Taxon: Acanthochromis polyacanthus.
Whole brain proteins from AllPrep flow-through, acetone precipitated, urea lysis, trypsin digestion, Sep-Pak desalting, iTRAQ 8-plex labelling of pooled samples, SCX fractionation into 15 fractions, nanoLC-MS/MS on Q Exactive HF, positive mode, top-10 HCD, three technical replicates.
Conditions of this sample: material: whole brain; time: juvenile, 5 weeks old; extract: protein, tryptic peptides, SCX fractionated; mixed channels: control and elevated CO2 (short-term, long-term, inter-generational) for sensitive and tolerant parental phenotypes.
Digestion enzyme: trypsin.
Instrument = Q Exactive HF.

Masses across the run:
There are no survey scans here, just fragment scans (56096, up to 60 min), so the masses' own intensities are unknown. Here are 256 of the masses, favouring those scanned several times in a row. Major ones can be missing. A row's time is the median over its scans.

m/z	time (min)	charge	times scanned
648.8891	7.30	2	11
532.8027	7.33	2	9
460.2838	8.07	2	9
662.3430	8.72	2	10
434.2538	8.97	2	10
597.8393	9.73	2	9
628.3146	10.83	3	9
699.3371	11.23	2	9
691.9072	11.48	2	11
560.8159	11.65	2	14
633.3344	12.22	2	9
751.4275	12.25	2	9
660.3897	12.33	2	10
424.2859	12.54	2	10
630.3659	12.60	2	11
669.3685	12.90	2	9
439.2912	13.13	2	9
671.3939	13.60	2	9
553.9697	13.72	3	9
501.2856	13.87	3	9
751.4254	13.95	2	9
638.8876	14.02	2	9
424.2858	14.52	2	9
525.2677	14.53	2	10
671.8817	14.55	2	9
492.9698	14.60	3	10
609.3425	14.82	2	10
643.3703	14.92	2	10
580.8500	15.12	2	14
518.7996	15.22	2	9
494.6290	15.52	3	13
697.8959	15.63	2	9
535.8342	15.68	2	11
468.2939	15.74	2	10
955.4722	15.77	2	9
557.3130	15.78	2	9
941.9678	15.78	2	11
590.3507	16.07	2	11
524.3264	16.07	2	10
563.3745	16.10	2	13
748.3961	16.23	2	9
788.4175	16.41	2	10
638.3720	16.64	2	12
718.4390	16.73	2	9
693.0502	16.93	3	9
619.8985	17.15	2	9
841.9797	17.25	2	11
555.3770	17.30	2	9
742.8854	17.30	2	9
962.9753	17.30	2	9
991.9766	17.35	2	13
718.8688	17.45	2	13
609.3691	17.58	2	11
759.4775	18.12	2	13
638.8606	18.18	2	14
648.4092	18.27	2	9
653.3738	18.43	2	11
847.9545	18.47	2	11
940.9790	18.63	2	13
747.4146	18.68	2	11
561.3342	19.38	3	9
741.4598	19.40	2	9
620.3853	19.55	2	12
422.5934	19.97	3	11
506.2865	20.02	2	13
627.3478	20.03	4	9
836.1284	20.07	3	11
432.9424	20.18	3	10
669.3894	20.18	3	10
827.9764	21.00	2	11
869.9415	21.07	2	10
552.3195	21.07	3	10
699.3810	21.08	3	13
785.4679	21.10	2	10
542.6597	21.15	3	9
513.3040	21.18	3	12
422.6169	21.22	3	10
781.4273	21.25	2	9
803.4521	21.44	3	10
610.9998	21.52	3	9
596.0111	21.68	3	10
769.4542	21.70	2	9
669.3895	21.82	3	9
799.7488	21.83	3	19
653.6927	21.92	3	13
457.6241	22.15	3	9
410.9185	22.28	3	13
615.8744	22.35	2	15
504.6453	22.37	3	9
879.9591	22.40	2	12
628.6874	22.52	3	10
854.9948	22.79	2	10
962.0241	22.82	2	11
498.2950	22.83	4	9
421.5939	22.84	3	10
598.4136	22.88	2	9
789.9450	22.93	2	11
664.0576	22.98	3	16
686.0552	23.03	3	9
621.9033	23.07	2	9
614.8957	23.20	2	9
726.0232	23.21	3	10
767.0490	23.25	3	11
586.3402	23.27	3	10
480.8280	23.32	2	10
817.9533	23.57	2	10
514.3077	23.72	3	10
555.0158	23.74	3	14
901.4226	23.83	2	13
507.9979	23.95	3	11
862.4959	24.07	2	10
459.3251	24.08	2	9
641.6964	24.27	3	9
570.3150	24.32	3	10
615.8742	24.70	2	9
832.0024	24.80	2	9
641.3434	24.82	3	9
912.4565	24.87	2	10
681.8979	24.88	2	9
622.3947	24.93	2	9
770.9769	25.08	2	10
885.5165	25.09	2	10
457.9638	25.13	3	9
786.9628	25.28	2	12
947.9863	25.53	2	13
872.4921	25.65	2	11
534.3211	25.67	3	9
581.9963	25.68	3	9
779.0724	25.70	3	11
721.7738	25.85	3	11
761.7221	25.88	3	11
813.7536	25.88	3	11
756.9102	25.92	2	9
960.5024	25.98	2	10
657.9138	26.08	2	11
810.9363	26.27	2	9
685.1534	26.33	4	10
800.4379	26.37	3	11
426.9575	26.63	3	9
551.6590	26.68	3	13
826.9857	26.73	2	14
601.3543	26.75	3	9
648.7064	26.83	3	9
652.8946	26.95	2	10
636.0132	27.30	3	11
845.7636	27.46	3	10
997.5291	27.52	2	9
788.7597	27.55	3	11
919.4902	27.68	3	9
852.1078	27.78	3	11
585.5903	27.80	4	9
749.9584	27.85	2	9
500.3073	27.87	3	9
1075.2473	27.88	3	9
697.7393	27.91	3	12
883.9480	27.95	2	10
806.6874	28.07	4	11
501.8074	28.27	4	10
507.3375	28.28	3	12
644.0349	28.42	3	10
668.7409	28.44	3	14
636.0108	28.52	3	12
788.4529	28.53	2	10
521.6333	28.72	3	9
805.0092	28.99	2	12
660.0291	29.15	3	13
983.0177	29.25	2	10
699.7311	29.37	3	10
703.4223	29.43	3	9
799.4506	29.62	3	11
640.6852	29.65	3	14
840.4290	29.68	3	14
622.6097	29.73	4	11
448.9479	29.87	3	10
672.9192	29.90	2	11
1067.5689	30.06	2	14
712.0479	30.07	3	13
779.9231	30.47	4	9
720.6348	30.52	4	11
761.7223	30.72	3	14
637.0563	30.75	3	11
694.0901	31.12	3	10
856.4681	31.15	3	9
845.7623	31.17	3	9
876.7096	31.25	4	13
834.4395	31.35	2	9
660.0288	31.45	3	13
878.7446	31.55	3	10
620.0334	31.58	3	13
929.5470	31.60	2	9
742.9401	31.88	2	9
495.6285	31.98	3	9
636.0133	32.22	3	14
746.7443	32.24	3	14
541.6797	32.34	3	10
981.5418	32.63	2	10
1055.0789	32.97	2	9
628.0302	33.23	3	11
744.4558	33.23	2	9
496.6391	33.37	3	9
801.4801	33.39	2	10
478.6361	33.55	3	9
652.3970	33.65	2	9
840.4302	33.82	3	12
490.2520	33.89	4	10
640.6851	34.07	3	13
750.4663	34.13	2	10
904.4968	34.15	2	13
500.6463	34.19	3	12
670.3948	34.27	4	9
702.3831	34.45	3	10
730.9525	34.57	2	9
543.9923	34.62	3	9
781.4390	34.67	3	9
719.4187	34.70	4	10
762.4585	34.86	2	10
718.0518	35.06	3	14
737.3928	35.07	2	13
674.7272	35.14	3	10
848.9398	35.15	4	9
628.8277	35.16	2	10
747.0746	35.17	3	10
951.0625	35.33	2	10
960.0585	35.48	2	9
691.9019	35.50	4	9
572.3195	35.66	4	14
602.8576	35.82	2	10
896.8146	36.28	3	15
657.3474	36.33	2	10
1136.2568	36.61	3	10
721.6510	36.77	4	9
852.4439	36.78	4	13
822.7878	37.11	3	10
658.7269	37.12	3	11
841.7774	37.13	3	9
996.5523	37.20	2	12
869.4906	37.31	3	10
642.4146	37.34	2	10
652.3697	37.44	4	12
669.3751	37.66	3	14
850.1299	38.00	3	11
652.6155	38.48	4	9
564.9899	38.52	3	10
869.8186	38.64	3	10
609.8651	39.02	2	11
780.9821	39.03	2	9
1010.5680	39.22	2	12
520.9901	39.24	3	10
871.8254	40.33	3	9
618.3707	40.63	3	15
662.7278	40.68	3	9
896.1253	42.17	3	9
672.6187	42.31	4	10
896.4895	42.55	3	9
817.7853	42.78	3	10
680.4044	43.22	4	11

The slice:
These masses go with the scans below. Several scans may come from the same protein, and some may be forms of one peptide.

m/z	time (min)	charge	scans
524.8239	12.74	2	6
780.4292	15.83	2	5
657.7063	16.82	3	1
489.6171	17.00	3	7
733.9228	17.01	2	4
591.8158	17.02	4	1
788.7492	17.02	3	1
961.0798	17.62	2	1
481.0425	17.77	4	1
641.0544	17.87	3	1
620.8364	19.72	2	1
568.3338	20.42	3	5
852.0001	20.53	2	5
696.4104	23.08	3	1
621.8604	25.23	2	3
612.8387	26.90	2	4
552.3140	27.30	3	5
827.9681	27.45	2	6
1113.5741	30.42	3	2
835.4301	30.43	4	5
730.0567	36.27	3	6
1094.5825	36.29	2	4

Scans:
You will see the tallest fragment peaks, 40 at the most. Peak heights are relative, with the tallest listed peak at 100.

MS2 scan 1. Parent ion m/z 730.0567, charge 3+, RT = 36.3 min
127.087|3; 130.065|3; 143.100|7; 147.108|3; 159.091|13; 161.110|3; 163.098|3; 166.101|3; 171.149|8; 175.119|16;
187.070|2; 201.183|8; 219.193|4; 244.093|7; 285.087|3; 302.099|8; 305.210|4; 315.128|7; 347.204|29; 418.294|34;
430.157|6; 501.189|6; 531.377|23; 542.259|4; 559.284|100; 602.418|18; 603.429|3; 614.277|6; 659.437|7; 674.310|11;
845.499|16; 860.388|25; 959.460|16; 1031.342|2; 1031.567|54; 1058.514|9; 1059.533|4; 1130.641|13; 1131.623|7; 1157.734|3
Top candidate: [+304.2054]-IIAGADADVVVWDPDATR
Estimated probability: 0.99
Protein: Dihydropyrimidinase like 5b (A0A3Q1EZZ6)
Interpreted peaks:
- y1, 175.12
- y3, 347.20
- y5, 559.28
- y6, 674.31
- y7, 860.39
- y8, 959.46
- y9, 1058.51
- b1, 418.29
- b2, 531.38
- b3, 602.42
- b4, 659.44
- b6, 845.50
- b8, 1031.57
- b9, 1130.64
- y5-17, 542.26
- int(AD), 187.07
- int(GAD), 244.09
- int(DAD), 302.10
- int(AGAD), 315.13
- immonium W, 159.09
- intact tag, 305.21

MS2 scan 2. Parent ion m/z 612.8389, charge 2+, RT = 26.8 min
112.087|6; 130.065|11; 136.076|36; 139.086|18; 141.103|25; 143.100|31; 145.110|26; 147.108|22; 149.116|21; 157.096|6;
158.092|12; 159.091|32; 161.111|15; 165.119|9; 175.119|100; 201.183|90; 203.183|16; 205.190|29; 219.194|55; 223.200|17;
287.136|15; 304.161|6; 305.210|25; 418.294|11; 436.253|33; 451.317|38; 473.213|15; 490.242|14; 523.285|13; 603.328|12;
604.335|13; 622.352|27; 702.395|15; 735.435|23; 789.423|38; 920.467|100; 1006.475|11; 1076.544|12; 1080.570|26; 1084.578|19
Top candidate: [+304.2054]-MSVIWER
Estimated probability: 0.99
Protein: Dihydropyrimidinase like 5b (A0A3Q1EZZ6)
Interpreted peaks:
- y1, 175.12
- y2, 304.16
- y3, 490.24
- y4, 603.33
- y5, 702.40
- y6, 789.42
- b1, 436.25
- b2, 523.29
- b3, 622.35
- b4, 735.44
- y1-17, 158.09
- y2-17, 287.14
- y3-17, 473.21
- immonium R-17, 112.09
- immonium W, 159.09
- intact tag, 305.21

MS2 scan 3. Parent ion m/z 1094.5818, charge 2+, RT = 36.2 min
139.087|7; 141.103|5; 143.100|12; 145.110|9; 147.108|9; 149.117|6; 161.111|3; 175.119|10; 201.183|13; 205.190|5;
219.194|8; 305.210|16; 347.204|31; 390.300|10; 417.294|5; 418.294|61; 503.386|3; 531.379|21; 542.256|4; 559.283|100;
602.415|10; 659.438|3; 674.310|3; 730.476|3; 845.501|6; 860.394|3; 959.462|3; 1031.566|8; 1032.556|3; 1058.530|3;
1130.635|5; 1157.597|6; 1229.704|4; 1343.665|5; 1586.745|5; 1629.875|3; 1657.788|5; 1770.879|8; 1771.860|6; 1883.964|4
Same neutral mass as scan 1, in a different charge state and at about the same time. Shared peaks include that scan's b9, y1, y3, y5, y6, y7, y8 and y9.
Top candidate: [+304.2054]-IIAGADADVVVWDPDATR
Estimated probability: 0.99
Protein: Dihydropyrimidinase like 5b (A0A3Q1EZZ6)
Interpreted peaks:
- y1, 175.12
- y3, 347.20
- y5, 559.28
- y6, 674.31
- y7, 860.39
- y8, 959.46
- y9, 1058.53
- y10, 1157.60
- y12, 1343.67
- y15, 1586.75
- y16, 1657.79
- y17, 1770.88
- b1, 418.29
- b2, 531.38
- b3, 602.42
- b4, 659.44
- b5, 730.48
- b6, 845.50
- b8, 1031.57
- b9, 1130.64
- b10, 1229.70
- b13, 1629.88
- y5-17, 542.26
- a1, 390.30
- a2, 503.39
- intact tag, 305.21

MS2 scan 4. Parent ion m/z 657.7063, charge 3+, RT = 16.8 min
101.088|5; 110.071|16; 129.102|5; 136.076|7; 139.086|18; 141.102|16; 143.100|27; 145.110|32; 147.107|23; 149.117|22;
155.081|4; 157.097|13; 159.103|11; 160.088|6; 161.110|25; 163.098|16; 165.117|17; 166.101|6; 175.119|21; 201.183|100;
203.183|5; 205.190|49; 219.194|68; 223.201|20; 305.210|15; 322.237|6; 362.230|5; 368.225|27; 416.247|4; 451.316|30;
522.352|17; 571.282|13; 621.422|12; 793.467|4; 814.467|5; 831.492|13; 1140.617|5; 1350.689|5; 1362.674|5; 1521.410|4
Top candidate: [+304.2054]-GVVRDPYSGDVAK[+304.2054]
Estimated probability: 0.99
Protein: Dihydropyrimidinase like 5b (A0A3Q1EZZ6)
Interpreted peaks:
- y1, 451.32
- y2, 522.35
- y3, 621.42
- y5, 793.47
- y8, 1140.62
- b1, 362.23
- b5, 831.49
- b5(2+), 416.25
- b10, 1350.69
- b5-17, 814.47
- immonium Y, 136.08
- intact tag, 305.21

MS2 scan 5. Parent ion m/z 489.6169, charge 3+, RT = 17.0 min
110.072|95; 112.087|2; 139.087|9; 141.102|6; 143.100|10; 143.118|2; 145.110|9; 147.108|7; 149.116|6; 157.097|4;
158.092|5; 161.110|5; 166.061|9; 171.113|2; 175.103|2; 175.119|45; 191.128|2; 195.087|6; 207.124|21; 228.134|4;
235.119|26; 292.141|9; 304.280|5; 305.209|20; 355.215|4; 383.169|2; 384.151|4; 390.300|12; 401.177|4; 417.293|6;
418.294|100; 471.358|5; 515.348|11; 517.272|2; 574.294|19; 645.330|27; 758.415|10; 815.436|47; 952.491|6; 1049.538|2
Top candidate: [+304.2054]-IPHGLAGVQDR
Estimated probability: 0.99
Protein: Dihydropyrimidinase like 5b (A0A3Q1EZZ6)
Interpreted peaks:
- y1, 175.12
- y4, 517.27
- y5, 574.29
- y6, 645.33
- y7, 758.42
- y8, 815.44
- y9, 952.49
- y10, 1049.54
- b1, 418.29
- b2, 515.35
- b4(2+), 355.22
- y1-17, 158.09
- y3-17, 401.18
- a1, 390.30
- int(GL-28), 143.12
- int(GV), 157.10
- int(GL), 171.11
- int(HG), 195.09
- int(PH-28), 207.12
- int(VQ), 228.13
- int(PH), 235.12
- int(PHG), 292.14
- immonium H, 110.07
- immonium R-17, 112.09
- intact tag, 305.21

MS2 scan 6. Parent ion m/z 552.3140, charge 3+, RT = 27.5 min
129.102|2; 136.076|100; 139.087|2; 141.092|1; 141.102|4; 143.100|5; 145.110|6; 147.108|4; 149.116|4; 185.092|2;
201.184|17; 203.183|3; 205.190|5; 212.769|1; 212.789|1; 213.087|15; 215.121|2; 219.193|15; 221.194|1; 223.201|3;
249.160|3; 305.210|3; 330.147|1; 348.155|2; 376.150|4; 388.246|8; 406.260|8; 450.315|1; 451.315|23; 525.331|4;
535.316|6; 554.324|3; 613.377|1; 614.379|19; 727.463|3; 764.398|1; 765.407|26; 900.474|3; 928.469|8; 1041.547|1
Top candidate: [+304.2054]-TFPDYLYK[+304.2054]
Estimated probability: 0.99
Protein: Dihydropyrimidinase like 5b (A0A3Q1EZZ6)
Interpreted peaks:
- y1, 451.32
- y2, 614.38
- y3, 727.46
- b1, 406.26
- b4, 765.41
- b5, 928.47
- b6, 1041.55
- b2-18, 535.32
- a2, 525.33
- a5, 900.47
- int(PD-28), 185.09
- int(PD), 213.09
- int(PDY), 376.15
- immonium Y, 136.08
- intact tag, 305.21

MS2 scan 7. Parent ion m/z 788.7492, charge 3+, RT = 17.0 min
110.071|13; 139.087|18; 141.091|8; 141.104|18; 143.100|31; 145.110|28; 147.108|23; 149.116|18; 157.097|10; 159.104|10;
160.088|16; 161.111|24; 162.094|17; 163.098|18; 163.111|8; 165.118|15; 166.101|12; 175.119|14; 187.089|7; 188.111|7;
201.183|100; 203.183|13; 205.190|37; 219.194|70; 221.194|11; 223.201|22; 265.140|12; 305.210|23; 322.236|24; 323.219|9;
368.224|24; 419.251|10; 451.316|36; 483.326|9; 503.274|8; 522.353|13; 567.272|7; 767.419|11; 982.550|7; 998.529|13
Top candidate: [+304.2054]-M[+15.9949]DENRFVAVTSSNAAK[+304.2054]
Estimated probability: 0.90
Protein: Dihydropyrimidinase like 5b (A0A3Q1EZZ6)
Interpreted peaks:
- y1, 451.32
- y2, 522.35
- y7, 982.55
- b2, 567.27
- b2-64, 503.27
- precursor-64(3+), 767.42

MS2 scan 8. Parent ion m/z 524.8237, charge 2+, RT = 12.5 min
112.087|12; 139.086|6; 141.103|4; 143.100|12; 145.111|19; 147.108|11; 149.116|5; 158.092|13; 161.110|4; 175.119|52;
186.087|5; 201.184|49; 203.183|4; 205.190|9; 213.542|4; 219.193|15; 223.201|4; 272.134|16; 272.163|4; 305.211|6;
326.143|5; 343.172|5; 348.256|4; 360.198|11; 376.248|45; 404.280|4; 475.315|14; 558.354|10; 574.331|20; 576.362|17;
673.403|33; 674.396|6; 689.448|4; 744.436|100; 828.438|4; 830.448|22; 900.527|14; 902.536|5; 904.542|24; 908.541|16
Top candidate: [+304.2054]-AVTIANR
Estimated probability: 0.98
Protein: Dihydropyrimidinase like 5b (A0A3Q1EZZ6)
Interpreted peaks:
- y1, 175.12
- y3, 360.20
- y5, 574.33
- y6, 673.40
- b1, 376.25
- b2, 475.32
- b3, 576.36
- b4, 689.45
- y1-17, 158.09
- y2-17, 272.13
- y3-17, 343.17
- b3-18, 558.35
- a1, 348.26
- immonium R-17, 112.09
- intact tag, 305.21

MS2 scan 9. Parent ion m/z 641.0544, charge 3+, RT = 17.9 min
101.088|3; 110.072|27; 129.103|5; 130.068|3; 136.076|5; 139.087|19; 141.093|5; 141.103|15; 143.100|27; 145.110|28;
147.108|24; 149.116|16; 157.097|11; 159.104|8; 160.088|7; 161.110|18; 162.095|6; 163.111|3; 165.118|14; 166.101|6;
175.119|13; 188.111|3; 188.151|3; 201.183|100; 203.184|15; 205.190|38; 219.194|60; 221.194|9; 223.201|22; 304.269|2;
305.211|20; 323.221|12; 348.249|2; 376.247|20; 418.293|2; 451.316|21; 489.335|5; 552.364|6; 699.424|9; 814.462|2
Top candidate: [+304.2054]-ALGK[+304.2054]EDFTK[+304.2054]
Estimated probability: 0.90
Protein: Dihydropyrimidinase like 5b (A0A3Q1EZZ6)
Interpreted peaks:
- y1, 451.32
- y2, 552.36
- y3, 699.42
- y4, 814.46
- b1, 376.25
- b2, 489.34
- a1, 348.25
- intact tag, 305.21

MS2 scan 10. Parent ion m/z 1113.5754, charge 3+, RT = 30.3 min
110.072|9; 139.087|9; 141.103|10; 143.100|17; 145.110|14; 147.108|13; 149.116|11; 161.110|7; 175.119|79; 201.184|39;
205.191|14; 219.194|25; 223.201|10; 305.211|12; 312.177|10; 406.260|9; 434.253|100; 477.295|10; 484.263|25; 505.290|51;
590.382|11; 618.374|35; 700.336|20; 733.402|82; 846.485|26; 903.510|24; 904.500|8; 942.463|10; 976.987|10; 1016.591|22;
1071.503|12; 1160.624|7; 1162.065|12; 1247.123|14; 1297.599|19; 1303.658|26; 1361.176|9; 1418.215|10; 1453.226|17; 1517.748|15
Top candidate: [+304.2054]-EALDLGISGPEGIEISRPEELESEATHR
Estimated probability: 0.99
Protein: Dihydropyrimidinase like 5b (A0A3Q1EZZ6)
Interpreted peaks:
- y1, 175.12
- y2, 312.18
- y4, 484.26
- y6, 700.34
- y8, 942.46
- y9, 1071.50
- y11, 1297.60
- y17(2+), 976.99
- y21(2+), 1162.07
- y23(2+), 1247.12
- y24(2+), 1303.66
- y25(2+), 1361.18
- y27(2+), 1453.23
- b1, 434.25
- b2, 505.29
- b3, 618.37
- b4, 733.40
- b5, 846.49
- b6, 903.51
- b7, 1016.59
- a1, 406.26
- a2, 477.30
- a3, 590.38
- immonium H, 110.07
- intact tag, 305.21

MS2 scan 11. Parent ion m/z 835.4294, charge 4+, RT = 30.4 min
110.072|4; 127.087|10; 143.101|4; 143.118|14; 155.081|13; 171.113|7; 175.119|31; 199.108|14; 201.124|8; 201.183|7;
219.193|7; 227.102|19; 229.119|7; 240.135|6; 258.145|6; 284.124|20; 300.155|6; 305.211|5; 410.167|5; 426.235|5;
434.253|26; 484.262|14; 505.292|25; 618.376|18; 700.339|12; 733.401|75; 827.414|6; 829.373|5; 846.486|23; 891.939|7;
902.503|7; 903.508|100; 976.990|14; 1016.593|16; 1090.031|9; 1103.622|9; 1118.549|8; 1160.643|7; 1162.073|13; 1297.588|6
Same neutral mass as scan 10, in a different charge state and at about the same time. Shared peaks include scan 10's b6, b7, y1, y4, y6, y11, y17(2+) and y21(2+).
Top candidate: [+304.2054]-EALDLGISGPEGIEISRPEELESEATHR
Estimated probability: 0.99
Protein: Dihydropyrimidinase like 5b (A0A3Q1EZZ6)
Interpreted peaks:
- y1, 175.12
- y4, 484.26
- y6, 700.34
- y7, 829.37
- y11, 1297.59
- y14(2+), 827.41
- y15(2+), 891.94
- y17(2+), 976.99
- y19(2+), 1090.03
- y20(2+), 1118.55
- y21(2+), 1162.07
- b1, 434.25
- b2, 505.29
- b3, 618.38
- b4, 733.40
- b5, 846.49
- b6, 903.51
- b7, 1016.59
- b8, 1103.62
- b9, 1160.64
- int(GP-28), 127.09
- int(LG-28), 143.12
- int(GP), 155.08
- int(LG), 171.11
- int(PE-28), 199.11
- int(IS), 201.12
- int(PE), 227.10
- int(LD), 229.12
- int(GIS-18), 240.14
- int(GIS), 258.15
- int(GPE), 284.12
- int(ALD), 300.16
- immonium H, 110.07
- intact tag, 305.21

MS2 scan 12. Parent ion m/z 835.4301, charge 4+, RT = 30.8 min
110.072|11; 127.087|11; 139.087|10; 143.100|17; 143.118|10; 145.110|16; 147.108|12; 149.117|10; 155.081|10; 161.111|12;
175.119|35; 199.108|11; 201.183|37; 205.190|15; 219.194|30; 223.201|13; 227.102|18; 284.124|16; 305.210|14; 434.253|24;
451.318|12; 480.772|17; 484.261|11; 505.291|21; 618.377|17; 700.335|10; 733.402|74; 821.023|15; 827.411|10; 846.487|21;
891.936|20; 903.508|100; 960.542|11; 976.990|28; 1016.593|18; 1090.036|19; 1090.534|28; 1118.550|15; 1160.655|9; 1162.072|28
The same precursor as scan 11 and at about the same time. Shared peaks include that scan's y4, y6, y14(2+), y15(2+), y17(2+), y19(2+), y20(2+) and y21(2+).
Top candidate: [+304.2054]-EALDLGISGPEGIEISRPEELESEATHR
Estimated probability: 0.99
Protein: Dihydropyrimidinase like 5b (A0A3Q1EZZ6)
Interpreted peaks:
- y1, 175.12
- y4, 484.26
- y6, 700.34
- y14(2+), 827.41
- y15(2+), 891.94
- y17(2+), 976.99
- y19(2+), 1090.04
- y20(2+), 1118.55
- y21(2+), 1162.07
- b1, 434.25
- b2, 505.29
- b3, 618.38
- b4, 733.40
- b5, 846.49
- b6, 903.51
- b7, 1016.59
- b9, 1160.66
- int(GP-28), 127.09
- int(GP), 155.08
- int(PE-28), 199.11
- int(PE), 227.10
- int(GPE), 284.12
- immonium H, 110.07
- intact tag, 305.21
- y19(2+) isotope, 1090.53

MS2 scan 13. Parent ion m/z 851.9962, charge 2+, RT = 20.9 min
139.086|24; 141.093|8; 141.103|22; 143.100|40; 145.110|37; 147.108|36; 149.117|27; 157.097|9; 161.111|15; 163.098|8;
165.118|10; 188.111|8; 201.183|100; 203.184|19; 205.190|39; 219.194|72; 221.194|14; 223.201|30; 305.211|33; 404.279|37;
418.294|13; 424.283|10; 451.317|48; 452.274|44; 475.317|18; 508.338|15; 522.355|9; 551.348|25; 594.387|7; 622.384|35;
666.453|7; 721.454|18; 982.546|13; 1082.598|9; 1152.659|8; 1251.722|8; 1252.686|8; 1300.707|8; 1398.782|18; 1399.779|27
Against scan 7, the neutral mass is about 661.25 Da lighter. The peaks in common include that scan's y1, y2 and y7.
Top candidate: [+304.2054]-FVAVTSSNAAK[+304.2054]
Estimated probability: 0.99
Protein: Dihydropyrimidinase like 5b (A0A3Q1EZZ6)
Interpreted peaks:
- y1, 451.32
- y2, 522.36
- y7, 982.55
- y9, 1152.66
- y10, 1251.72
- b2, 551.35
- b3, 622.38
- b4, 721.45
- b10, 1252.69
- a1, 424.28
- a3, 594.39
- intact tag, 305.21

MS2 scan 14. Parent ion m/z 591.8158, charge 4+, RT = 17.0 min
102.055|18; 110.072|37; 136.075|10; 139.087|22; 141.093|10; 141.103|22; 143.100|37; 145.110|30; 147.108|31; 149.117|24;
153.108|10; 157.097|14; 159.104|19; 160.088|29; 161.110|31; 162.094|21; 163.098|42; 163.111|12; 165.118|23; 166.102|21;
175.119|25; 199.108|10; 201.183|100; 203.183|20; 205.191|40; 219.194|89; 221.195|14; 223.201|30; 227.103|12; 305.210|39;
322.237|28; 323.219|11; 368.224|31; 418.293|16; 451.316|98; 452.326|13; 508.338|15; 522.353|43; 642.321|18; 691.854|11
Top candidate: [+304.2054]-M[+15.9949]DENRFVAVTSSNAAK[+304.2054]
Estimated probability: 0.90
Protein: Dihydropyrimidinase like 5b (A0A3Q1EZZ6)
Interpreted peaks:
- y1, 451.32
- y2, 522.35
- b8(2+), 642.32
- b9(2+), 691.85
- immonium E, 102.06
- intact tag, 305.21

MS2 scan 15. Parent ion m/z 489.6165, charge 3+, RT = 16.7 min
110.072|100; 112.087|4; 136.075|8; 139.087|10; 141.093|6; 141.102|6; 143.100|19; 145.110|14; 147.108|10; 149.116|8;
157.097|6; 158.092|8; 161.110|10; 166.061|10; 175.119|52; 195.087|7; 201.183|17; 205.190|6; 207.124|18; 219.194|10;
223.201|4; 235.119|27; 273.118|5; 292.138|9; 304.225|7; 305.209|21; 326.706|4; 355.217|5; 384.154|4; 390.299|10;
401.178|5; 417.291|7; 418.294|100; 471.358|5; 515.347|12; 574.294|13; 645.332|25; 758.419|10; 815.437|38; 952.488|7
Same precursor as scan 5 and at about the same time. Recurring here: scan 5's b2, b4(2+), y1, y5, y6, y7, y8 and y9.
Top candidate: [+304.2054]-IPHGLAGVQDR
Estimated probability: 0.99
Protein: Dihydropyrimidinase like 5b (A0A3Q1EZZ6)
Interpreted peaks:
- y1, 175.12
- y5, 574.29
- y6, 645.33
- y7, 758.42
- y8, 815.44
- y9, 952.49
- b1, 418.29
- b2, 515.35
- b3(2+), 326.71
- b4(2+), 355.22
- y1-17, 158.09
- y2-17, 273.12
- y3-17, 401.18
- a1, 390.30
- int(GV), 157.10
- int(HG), 195.09
- int(PH-28), 207.12
- int(PH), 235.12
- int(PHG), 292.14
- immonium H, 110.07
- immonium R-17, 112.09
- intact tag, 305.21

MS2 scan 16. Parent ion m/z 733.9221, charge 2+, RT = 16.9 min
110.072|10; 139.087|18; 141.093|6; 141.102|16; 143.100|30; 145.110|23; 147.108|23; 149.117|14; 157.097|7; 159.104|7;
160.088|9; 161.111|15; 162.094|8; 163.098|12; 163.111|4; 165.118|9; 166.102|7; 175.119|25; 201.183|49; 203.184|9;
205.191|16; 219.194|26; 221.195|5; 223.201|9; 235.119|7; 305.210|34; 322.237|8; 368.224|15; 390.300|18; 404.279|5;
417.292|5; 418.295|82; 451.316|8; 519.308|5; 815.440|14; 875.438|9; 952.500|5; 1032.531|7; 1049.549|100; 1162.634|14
Same neutral mass as scan 5, in a different charge state and at about the same time. The peaks in common include scan 5's b1, y1, y8, y9 and y10.
Top candidate: [+304.2054]-IPHGLAGVQDR
Estimated probability: 0.90
Protein: Dihydropyrimidinase like 5b (A0A3Q1EZZ6)
Interpreted peaks:
- y1, 175.12
- y8, 815.44
- y9, 952.50
- y10, 1049.55
- b1, 418.30
- y10-17, 1032.53
- a1, 390.30
- immonium H, 110.07
- intact tag, 305.21

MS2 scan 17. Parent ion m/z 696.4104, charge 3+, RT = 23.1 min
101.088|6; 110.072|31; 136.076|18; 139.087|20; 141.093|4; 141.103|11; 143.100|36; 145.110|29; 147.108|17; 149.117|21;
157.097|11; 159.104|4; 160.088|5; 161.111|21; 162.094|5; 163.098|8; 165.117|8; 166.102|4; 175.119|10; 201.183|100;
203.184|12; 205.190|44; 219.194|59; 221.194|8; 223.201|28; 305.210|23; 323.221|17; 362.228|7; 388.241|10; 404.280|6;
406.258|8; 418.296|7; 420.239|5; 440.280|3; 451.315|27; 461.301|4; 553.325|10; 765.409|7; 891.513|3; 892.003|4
Against scan 6, this peptide measures about 432.29 Da heavier. Shared peaks include scan 6's b1, b4 and y1.
Top candidate: [+304.2054]-TFPDYLYK[+304.2054]K[+304.2054]
Estimated probability: 0.90
Protein: Dihydropyrimidinase like 5b (A0A3Q1EZZ6)
Interpreted peaks:
- y1, 451.32
- b1, 406.26
- b2, 553.33
- b4, 765.41
- immonium Y, 136.08

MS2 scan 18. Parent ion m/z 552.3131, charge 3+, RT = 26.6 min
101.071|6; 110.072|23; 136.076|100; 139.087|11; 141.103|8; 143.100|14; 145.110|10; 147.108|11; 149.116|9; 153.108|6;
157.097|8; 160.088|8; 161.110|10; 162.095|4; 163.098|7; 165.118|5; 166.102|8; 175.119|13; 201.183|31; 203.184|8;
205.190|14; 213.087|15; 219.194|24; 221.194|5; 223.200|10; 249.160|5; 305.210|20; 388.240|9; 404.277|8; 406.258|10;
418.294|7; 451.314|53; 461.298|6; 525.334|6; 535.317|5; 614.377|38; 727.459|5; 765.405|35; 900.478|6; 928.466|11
The same precursor as scan 6. Shared peaks include scan 6's b1, b4, b5, y1, y2 and y3.
Top candidate: [+304.2054]-TFPDYLYK[+304.2054]
Estimated probability: 0.99
Protein: Dihydropyrimidinase like 5b (A0A3Q1EZZ6)
Interpreted peaks:
- y1, 451.31
- y2, 614.38
- y3, 727.46
- b1, 406.26
- b4, 765.41
- b5, 928.47
- b2-18, 535.32
- a2, 525.33
- int(PD), 213.09
- immonium Y, 136.08
- intact tag, 305.21

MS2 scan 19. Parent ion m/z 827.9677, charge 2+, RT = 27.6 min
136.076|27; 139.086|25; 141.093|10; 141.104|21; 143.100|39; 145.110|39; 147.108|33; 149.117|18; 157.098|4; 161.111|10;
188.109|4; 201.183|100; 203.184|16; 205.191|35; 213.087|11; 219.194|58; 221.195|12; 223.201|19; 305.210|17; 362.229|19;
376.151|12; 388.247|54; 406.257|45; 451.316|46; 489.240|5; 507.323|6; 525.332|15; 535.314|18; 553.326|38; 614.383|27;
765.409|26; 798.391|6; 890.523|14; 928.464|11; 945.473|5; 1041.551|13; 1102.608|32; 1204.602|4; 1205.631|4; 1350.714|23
The same neutral mass as scan 6, in a different charge state and at about the same time. The peaks in common include scan 6's b1, b4, b5, b6, y1 and y2.
Top candidate: [+304.2054]-TFPDYLYK[+304.2054]
Estimated probability: 0.99
Protein: Dihydropyrimidinase like 5b (A0A3Q1EZZ6)
Interpreted peaks:
- y1, 451.32
- y2, 614.38
- y4, 890.52
- y6, 1102.61
- b1, 406.26
- b2, 553.33
- b4, 765.41
- b5, 928.46
- b6, 1041.55
- b7, 1204.60
- b2-18, 535.31
- a2, 525.33
- int(PDY), 376.15
- immonium Y, 136.08
- intact tag, 305.21

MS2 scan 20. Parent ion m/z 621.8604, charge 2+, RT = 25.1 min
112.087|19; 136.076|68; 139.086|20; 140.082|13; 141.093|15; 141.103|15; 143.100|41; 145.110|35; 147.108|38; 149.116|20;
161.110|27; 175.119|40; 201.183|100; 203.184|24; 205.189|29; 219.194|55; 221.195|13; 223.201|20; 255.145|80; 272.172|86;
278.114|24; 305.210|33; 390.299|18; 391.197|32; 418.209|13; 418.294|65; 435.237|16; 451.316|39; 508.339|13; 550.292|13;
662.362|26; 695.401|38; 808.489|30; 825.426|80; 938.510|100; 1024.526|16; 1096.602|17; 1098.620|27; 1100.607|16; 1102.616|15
Top candidate: [+304.2054]-IYNLYPR
Estimated probability: 0.99
Protein: Dihydropyrimidinase like 5b (A0A3Q1EZZ6)
Interpreted peaks:
- y1, 175.12
- y2, 272.17
- y3, 435.24
- y5, 662.36
- y6, 825.43
- b1, 418.29
- b3, 695.40
- b4, 808.49
- y2-17, 255.15
- y3-17, 418.21
- a1, 390.30
- int(YN), 278.11
- int(YNL), 391.20
- immonium R-17, 112.09
- immonium Y, 136.08
- intact tag, 305.21

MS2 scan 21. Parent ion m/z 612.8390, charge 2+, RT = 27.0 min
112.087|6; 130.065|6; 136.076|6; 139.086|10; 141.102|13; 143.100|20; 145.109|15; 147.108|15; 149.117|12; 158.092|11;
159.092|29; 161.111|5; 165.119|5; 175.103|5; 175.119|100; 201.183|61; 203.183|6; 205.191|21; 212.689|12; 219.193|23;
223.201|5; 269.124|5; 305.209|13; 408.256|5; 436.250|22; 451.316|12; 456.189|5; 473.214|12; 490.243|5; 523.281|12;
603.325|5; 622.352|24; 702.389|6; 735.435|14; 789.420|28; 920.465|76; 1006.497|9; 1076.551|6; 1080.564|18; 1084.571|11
Same precursor as scan 2 and at about the same time. The peaks in common include scan 2's b2, b3, b4, y1, y3, y4, y5 and y6.
Top candidate: [+304.2054]-MSVIWER
Estimated probability: 0.99
Protein: Dihydropyrimidinase like 5b (A0A3Q1EZZ6)
Interpreted peaks:
- y1, 175.12
- y3, 490.24
- y4, 603.33
- y5, 702.39
- y6, 789.42
- b1, 436.25
- b2, 523.28
- b3, 622.35
- b4, 735.44
- y1-17, 158.09
- y3-17, 473.21
- a1, 408.26
- immonium R-17, 112.09
- immonium W, 159.09
- intact tag, 305.21

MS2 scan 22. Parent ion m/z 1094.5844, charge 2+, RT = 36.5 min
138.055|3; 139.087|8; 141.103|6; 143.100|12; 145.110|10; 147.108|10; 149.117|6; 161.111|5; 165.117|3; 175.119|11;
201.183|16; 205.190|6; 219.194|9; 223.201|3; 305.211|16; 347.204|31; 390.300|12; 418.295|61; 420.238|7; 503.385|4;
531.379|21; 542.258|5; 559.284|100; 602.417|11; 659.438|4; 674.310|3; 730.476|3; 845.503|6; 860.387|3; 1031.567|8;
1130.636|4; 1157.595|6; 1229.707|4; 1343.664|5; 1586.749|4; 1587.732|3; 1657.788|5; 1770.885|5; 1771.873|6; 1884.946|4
The same precursor as scan 3 and at about the same time. The peaks in common include scan 3's y5, y6, y7, y10, y12, y15, y16 and y17.
Top candidate: [+304.2054]-IIAGADADVVVWDPDATR
Estimated probability: 0.99
Protein: Dihydropyrimidinase like 5b (A0A3Q1EZZ6)
Interpreted peaks:
- y1, 175.12
- y3, 347.20
- y5, 559.28
- y6, 674.31
- y7, 860.39
- y10, 1157.60
- y12, 1343.66
- y15, 1586.75
- y16, 1657.79
- y17, 1770.89
- b1, 418.30
- b2, 531.38
- b3, 602.42
- b4, 659.44
- b5, 730.48
- b6, 845.50
- b8, 1031.57
- b9, 1130.64
- b10, 1229.71
- y5-17, 542.26
- a1, 390.30
- a2, 503.39
- intact tag, 305.21
- y17 isotope, 1771.87

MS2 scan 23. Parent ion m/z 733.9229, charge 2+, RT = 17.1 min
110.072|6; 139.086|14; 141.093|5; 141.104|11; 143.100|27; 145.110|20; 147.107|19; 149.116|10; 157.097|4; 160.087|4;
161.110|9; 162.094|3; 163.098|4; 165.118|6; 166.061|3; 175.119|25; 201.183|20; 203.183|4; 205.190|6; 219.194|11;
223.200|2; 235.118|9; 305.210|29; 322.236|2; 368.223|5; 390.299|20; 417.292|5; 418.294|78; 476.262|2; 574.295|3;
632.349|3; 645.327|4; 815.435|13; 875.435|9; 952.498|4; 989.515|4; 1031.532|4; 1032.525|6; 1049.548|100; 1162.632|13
The same precursor as scan 16 and at about the same time. Recurring here: that scan's b1, y1, y8, y9 and y10.
Top candidate: [+304.2054]-IPHGLAGVQDR
Estimated probability: 0.99
Protein: Dihydropyrimidinase like 5b (A0A3Q1EZZ6)
Interpreted peaks:
- y1, 175.12
- y5, 574.30
- y6, 645.33
- y8, 815.44
- y9, 952.50
- y10, 1049.55
- b1, 418.29
- y10-18, 1031.53
- y10-17, 1032.53
- a1, 390.30
- int(GV), 157.10
- int(PH), 235.12
- int(PHGLA), 476.26
- immonium H, 110.07
- intact tag, 305.21

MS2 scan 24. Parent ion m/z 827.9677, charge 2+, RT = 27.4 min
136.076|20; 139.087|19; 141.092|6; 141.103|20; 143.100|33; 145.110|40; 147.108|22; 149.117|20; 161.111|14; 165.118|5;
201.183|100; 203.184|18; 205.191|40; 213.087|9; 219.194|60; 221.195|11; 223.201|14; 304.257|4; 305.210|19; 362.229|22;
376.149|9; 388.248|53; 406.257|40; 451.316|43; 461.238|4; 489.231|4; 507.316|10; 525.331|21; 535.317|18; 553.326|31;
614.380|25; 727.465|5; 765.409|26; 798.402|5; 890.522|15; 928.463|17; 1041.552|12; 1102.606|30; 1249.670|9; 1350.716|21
Same precursor as scan 19 and at about the same time. The peaks in common include that scan's b2, b4, b5, b6, y1, y2, y4 and y6.
Top candidate: [+304.2054]-TFPDYLYK[+304.2054]
Estimated probability: 0.99
Protein: Dihydropyrimidinase like 5b (A0A3Q1EZZ6)
Interpreted peaks:
- y1, 451.32
- y2, 614.38
- y3, 727.47
- y4, 890.52
- y6, 1102.61
- y7, 1249.67
- b1, 406.26
- b2, 553.33
- b4, 765.41
- b5, 928.46
- b6, 1041.55
- b2-18, 535.32
- a2, 525.33
- int(PDY), 376.15
- int(PDYL), 489.23
- immonium Y, 136.08
- intact tag, 305.21

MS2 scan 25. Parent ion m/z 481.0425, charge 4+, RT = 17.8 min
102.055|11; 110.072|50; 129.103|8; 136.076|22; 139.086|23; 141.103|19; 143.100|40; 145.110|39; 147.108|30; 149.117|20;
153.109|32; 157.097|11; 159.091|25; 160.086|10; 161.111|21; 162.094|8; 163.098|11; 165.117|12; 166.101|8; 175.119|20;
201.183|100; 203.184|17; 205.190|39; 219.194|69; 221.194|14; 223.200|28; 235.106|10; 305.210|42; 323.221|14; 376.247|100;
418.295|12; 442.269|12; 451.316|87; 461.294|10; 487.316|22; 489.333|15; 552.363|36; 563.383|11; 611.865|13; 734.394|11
The same neutral mass as scan 9, at another charge and at about the same time. Shared peaks include that scan's b1, b2, y1 and y2.
Top candidate: [+304.2054]-ALGK[+304.2054]EDFTK[+304.2054]
Estimated probability: 0.99
Protein: Dihydropyrimidinase like 5b (A0A3Q1EZZ6)
Interpreted peaks:
- y1, 451.32
- y2, 552.36
- b1, 376.25
- b2, 489.33
- b6(2+), 611.87
- int(GK[+304.2054]ED), 734.39
- immonium E, 102.06
- intact tag, 305.21

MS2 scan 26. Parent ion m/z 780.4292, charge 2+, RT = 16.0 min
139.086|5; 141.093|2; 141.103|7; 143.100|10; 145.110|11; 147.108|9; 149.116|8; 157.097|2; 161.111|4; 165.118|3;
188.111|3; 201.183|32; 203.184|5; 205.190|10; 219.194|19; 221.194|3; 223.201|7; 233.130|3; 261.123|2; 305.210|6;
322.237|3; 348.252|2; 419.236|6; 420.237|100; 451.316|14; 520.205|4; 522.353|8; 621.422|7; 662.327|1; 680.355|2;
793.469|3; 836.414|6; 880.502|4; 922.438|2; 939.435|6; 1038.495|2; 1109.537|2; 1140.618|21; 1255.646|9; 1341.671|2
Relative to scan 4, this peptide measures about 411.25 Da lighter. Shared peaks include scan 4's y1, y2, y3, y5 and y8. Shifted by that mass: scan 4's b5 to 420.24 (b1 here), b10 to 939.44 (b6 here).
Top candidate: [+304.2054]-DPYSGDVAK[+304.2054]
Estimated probability: 0.99
Protein: Dihydropyrimidinase like 5b (A0A3Q1EZZ6)
Interpreted peaks:
- y1, 451.32
- y2, 522.35
- y3, 621.42
- y5, 793.47
- y6, 880.50
- y8, 1140.62
- b1, 420.24
- b3, 680.36
- b6, 939.44
- b7, 1038.50
- b8, 1109.54
- int(PY-28), 233.13
- int(PY), 261.12
- int(PYSGD), 520.21
- intact tag, 305.21

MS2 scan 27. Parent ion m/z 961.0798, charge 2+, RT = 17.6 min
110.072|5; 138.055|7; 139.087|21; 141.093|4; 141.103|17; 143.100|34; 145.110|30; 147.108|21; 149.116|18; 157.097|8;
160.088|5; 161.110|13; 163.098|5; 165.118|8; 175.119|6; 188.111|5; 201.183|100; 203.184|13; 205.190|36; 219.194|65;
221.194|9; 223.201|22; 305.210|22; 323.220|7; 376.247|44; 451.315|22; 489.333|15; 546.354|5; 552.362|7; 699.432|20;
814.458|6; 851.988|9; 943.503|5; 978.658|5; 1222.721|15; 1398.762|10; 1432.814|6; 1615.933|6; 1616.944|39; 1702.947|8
The same neutral mass as scan 9, in a different charge state and at about the same time. Recurring here: that scan's b1, b2, y1, y2, y3 and y4.
Top candidate: [+304.2054]-ALGK[+304.2054]EDFTK[+304.2054]
Estimated probability: 0.99
Protein: Dihydropyrimidinase like 5b (A0A3Q1EZZ6)
Interpreted peaks:
- y1, 451.32
- y2, 552.36
- y3, 699.43
- y4, 814.46
- y5, 943.50
- y7, 1432.81
- b1, 376.25
- b2, 489.33
- b3, 546.35
- b4, 978.66
- b6, 1222.72
- intact tag, 305.21

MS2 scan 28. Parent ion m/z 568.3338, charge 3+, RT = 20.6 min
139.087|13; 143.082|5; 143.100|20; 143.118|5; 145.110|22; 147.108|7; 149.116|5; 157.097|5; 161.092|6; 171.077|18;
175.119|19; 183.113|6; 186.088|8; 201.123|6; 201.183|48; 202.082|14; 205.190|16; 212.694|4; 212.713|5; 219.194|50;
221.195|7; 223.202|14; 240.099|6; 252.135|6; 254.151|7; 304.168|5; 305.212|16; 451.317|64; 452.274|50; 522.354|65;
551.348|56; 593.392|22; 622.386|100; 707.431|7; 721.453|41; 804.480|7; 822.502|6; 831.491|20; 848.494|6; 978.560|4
Same neutral mass as scan 13, at another charge and at about the same time. Recurring here: that scan's b2, b3, b4, y1 and y2.
Top candidate: [+304.2054]-FVAVTSSNAAK[+304.2054]
Estimated probability: 0.99
Protein: Dihydropyrimidinase like 5b (A0A3Q1EZZ6)
Interpreted peaks:
- y1, 451.32
- y2, 522.35
- y3, 593.39
- y4, 707.43
- b1, 452.27
- b2, 551.35
- b3, 622.39
- b4, 721.45
- b5, 822.50
- b5-18, 804.48
- b7-18, 978.56
- int(AA), 143.08
- int(VT-18), 183.11
- int(NA), 186.09
- int(VT), 201.12
- int(SN), 202.08
- intact tag, 305.21

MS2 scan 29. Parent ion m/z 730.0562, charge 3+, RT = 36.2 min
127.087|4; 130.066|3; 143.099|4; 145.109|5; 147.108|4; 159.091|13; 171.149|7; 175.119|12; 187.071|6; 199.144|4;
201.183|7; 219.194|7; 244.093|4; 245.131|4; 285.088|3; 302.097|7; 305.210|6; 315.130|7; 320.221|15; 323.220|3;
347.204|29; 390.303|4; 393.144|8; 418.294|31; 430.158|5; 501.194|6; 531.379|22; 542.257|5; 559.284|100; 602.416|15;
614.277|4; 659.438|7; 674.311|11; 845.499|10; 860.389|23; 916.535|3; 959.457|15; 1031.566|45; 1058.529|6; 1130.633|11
Same precursor as scan 1 and at about the same time. Recurring here: scan 1's b9, y1, y3, y5, y6, y7, y8 and y9.
Top candidate: [+304.2054]-IIAGADADVVVWDPDATR
Estimated probability: 0.99
Protein: Dihydropyrimidinase like 5b (A0A3Q1EZZ6)
Interpreted peaks:
- y1, 175.12
- y3, 347.20
- y5, 559.28
- y6, 674.31
- y7, 860.39
- y8, 959.46
- y9, 1058.53
- b1, 418.29
- b2, 531.38
- b3, 602.42
- b4, 659.44
- b6, 845.50
- b7, 916.54
- b8, 1031.57
- b9, 1130.63
- y5-17, 542.26
- a1, 390.30
- int(VV-28), 171.15
- int(AD), 187.07
- int(VV), 199.14
- int(GAD), 244.09
- int(DAD), 302.10
- int(AGAD), 315.13
- immonium W, 159.09
- intact tag, 305.21

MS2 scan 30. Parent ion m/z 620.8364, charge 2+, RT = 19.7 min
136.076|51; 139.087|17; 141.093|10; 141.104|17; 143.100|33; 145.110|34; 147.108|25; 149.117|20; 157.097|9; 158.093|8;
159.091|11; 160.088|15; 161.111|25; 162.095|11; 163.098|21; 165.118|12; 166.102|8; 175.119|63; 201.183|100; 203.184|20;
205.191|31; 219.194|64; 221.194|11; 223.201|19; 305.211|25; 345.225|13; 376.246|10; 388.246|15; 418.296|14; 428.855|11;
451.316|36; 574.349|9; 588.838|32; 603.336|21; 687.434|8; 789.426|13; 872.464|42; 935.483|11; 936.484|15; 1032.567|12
Compared with scan 21, the neutral mass is about 15.99 Da heavier. The peaks in common include scan 21's y1, y4 and y6.
Top candidate: [+304.2054]-M[+15.9949]SVIWER
Estimated probability: 0.90
Protein: Dihydropyrimidinase like 5b (A0A3Q1EZZ6)
Interpreted peaks:
- y1, 175.12
- y4, 603.34
- y6, 789.43
- y1-17, 158.09
- b3-64, 574.35
- b4-64, 687.43
- precursor-64(2+), 588.84
- immonium W, 159.09
- intact tag, 305.21

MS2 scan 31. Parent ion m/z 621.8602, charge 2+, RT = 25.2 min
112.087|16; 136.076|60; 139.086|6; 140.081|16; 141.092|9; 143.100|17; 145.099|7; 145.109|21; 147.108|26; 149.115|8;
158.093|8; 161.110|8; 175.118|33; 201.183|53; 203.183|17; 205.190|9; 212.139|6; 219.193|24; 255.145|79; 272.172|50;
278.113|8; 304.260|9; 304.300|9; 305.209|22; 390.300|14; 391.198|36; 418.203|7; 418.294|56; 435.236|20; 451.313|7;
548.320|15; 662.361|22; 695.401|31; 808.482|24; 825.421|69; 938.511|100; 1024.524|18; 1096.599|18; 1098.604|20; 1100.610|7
The same precursor as scan 20 and at about the same time. Recurring here: that scan's b1, b3, b4, y1, y2, y3, y5 and y6.
Top candidate: [+304.2054]-IYNLYPR
Estimated probability: 0.99
Protein: Dihydropyrimidinase like 5b (A0A3Q1EZZ6)
Interpreted peaks:
- y1, 175.12
- y2, 272.17
- y3, 435.24
- y4, 548.32
- y5, 662.36
- y6, 825.42
- b1, 418.29
- b3, 695.40
- b4, 808.48
- y1-17, 158.09
- y2-17, 255.15
- y3-17, 418.20
- a1, 390.30
- int(YN), 278.11
- int(YNL), 391.20
- immonium R-17, 112.09
- immonium Y, 136.08

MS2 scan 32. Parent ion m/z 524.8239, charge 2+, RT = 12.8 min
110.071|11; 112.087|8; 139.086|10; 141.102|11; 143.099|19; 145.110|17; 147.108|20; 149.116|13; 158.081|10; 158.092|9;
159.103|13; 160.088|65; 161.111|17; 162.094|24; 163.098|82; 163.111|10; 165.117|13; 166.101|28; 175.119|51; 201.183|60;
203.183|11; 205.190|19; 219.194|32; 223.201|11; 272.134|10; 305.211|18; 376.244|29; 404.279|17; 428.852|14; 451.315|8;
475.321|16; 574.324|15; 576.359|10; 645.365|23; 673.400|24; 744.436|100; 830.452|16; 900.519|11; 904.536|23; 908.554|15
Same precursor as scan 8 and at about the same time. The peaks in common include that scan's b1, b2, b3, y1, y5 and y6.
Top candidate: [+304.2054]-AVTIANR
Estimated probability: 0.99
Protein: Dihydropyrimidinase like 5b (A0A3Q1EZZ6)
Interpreted peaks:
- y1, 175.12
- y5, 574.32
- y6, 673.40
- b1, 376.24
- b2, 475.32
- b3, 576.36
- y1-17, 158.09
- y2-17, 272.13
- immonium R-17, 112.09
- intact tag, 305.21

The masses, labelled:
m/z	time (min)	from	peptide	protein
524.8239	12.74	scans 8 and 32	[+304.2054]-AVTIANR	Dihydropyrimidinase like 5b (A0A3Q1EZZ6)
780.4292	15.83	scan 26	[+304.2054]-DPYSGDVAK[+304.2054]	Dihydropyrimidinase like 5b (A0A3Q1EZZ6)
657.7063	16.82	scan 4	[+304.2054]-GVVRDPYSGDVAK[+304.2054]	Dihydropyrimidinase like 5b (A0A3Q1EZZ6)
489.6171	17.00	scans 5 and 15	[+304.2054]-IPHGLAGVQDR	Dihydropyrimidinase like 5b (A0A3Q1EZZ6)
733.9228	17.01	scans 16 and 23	[+304.2054]-IPHGLAGVQDR	Dihydropyrimidinase like 5b (A0A3Q1EZZ6)
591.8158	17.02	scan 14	[+304.2054]-M[+15.9949]DENRFVAVTSSNAAK[+304.2054]	Dihydropyrimidinase like 5b (A0A3Q1EZZ6)
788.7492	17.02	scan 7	[+304.2054]-M[+15.9949]DENRFVAVTSSNAAK[+304.2054]	Dihydropyrimidinase like 5b (A0A3Q1EZZ6)
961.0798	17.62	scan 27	[+304.2054]-ALGK[+304.2054]EDFTK[+304.2054]	Dihydropyrimidinase like 5b (A0A3Q1EZZ6)
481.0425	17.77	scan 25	[+304.2054]-ALGK[+304.2054]EDFTK[+304.2054]	Dihydropyrimidinase like 5b (A0A3Q1EZZ6)
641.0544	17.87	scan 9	[+304.2054]-ALGK[+304.2054]EDFTK[+304.2054]	Dihydropyrimidinase like 5b (A0A3Q1EZZ6)
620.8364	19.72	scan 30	[+304.2054]-M[+15.9949]SVIWER	Dihydropyrimidinase like 5b (A0A3Q1EZZ6)
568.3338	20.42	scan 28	[+304.2054]-FVAVTSSNAAK[+304.2054]	Dihydropyrimidinase like 5b (A0A3Q1EZZ6)
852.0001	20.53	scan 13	[+304.2054]-FVAVTSSNAAK[+304.2054]	Dihydropyrimidinase like 5b (A0A3Q1EZZ6)
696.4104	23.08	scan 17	[+304.2054]-TFPDYLYK[+304.2054]K[+304.2054]	Dihydropyrimidinase like 5b (A0A3Q1EZZ6)
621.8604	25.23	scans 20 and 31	[+304.2054]-IYNLYPR	Dihydropyrimidinase like 5b (A0A3Q1EZZ6)
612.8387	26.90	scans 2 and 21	[+304.2054]-MSVIWER	Dihydropyrimidinase like 5b (A0A3Q1EZZ6)
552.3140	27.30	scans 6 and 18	[+304.2054]-TFPDYLYK[+304.2054]	Dihydropyrimidinase like 5b (A0A3Q1EZZ6)
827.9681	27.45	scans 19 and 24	[+304.2054]-TFPDYLYK[+304.2054]	Dihydropyrimidinase like 5b (A0A3Q1EZZ6)
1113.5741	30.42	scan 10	[+304.2054]-EALDLGISGPEGIEISRPEELESEATHR	Dihydropyrimidinase like 5b (A0A3Q1EZZ6)
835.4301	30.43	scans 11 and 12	[+304.2054]-EALDLGISGPEGIEISRPEELESEATHR	Dihydropyrimidinase like 5b (A0A3Q1EZZ6)
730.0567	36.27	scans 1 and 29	[+304.2054]-IIAGADADVVVWDPDATR	Dihydropyrimidinase like 5b (A0A3Q1EZZ6)
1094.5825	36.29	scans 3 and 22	[+304.2054]-IIAGADADVVVWDPDATR	Dihydropyrimidinase like 5b (A0A3Q1EZZ6)

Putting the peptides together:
- Scans 1, 2, 3, 4, 5, 6, 7, 8, 9, 10, 11, 12, 13, 14, 15, 16, 17, 18, 19, 20, 21, 22, 23, 24, 25, 26, 27, 28, 29, 30, 31 and 32: 13 peptides of Dihydropyrimidinase like 5b (A0A3Q1EZZ6). These scans cover residues 204-238, 335-361, 368-390, 394-411, 466-474 and 486-498 of its 568 residues.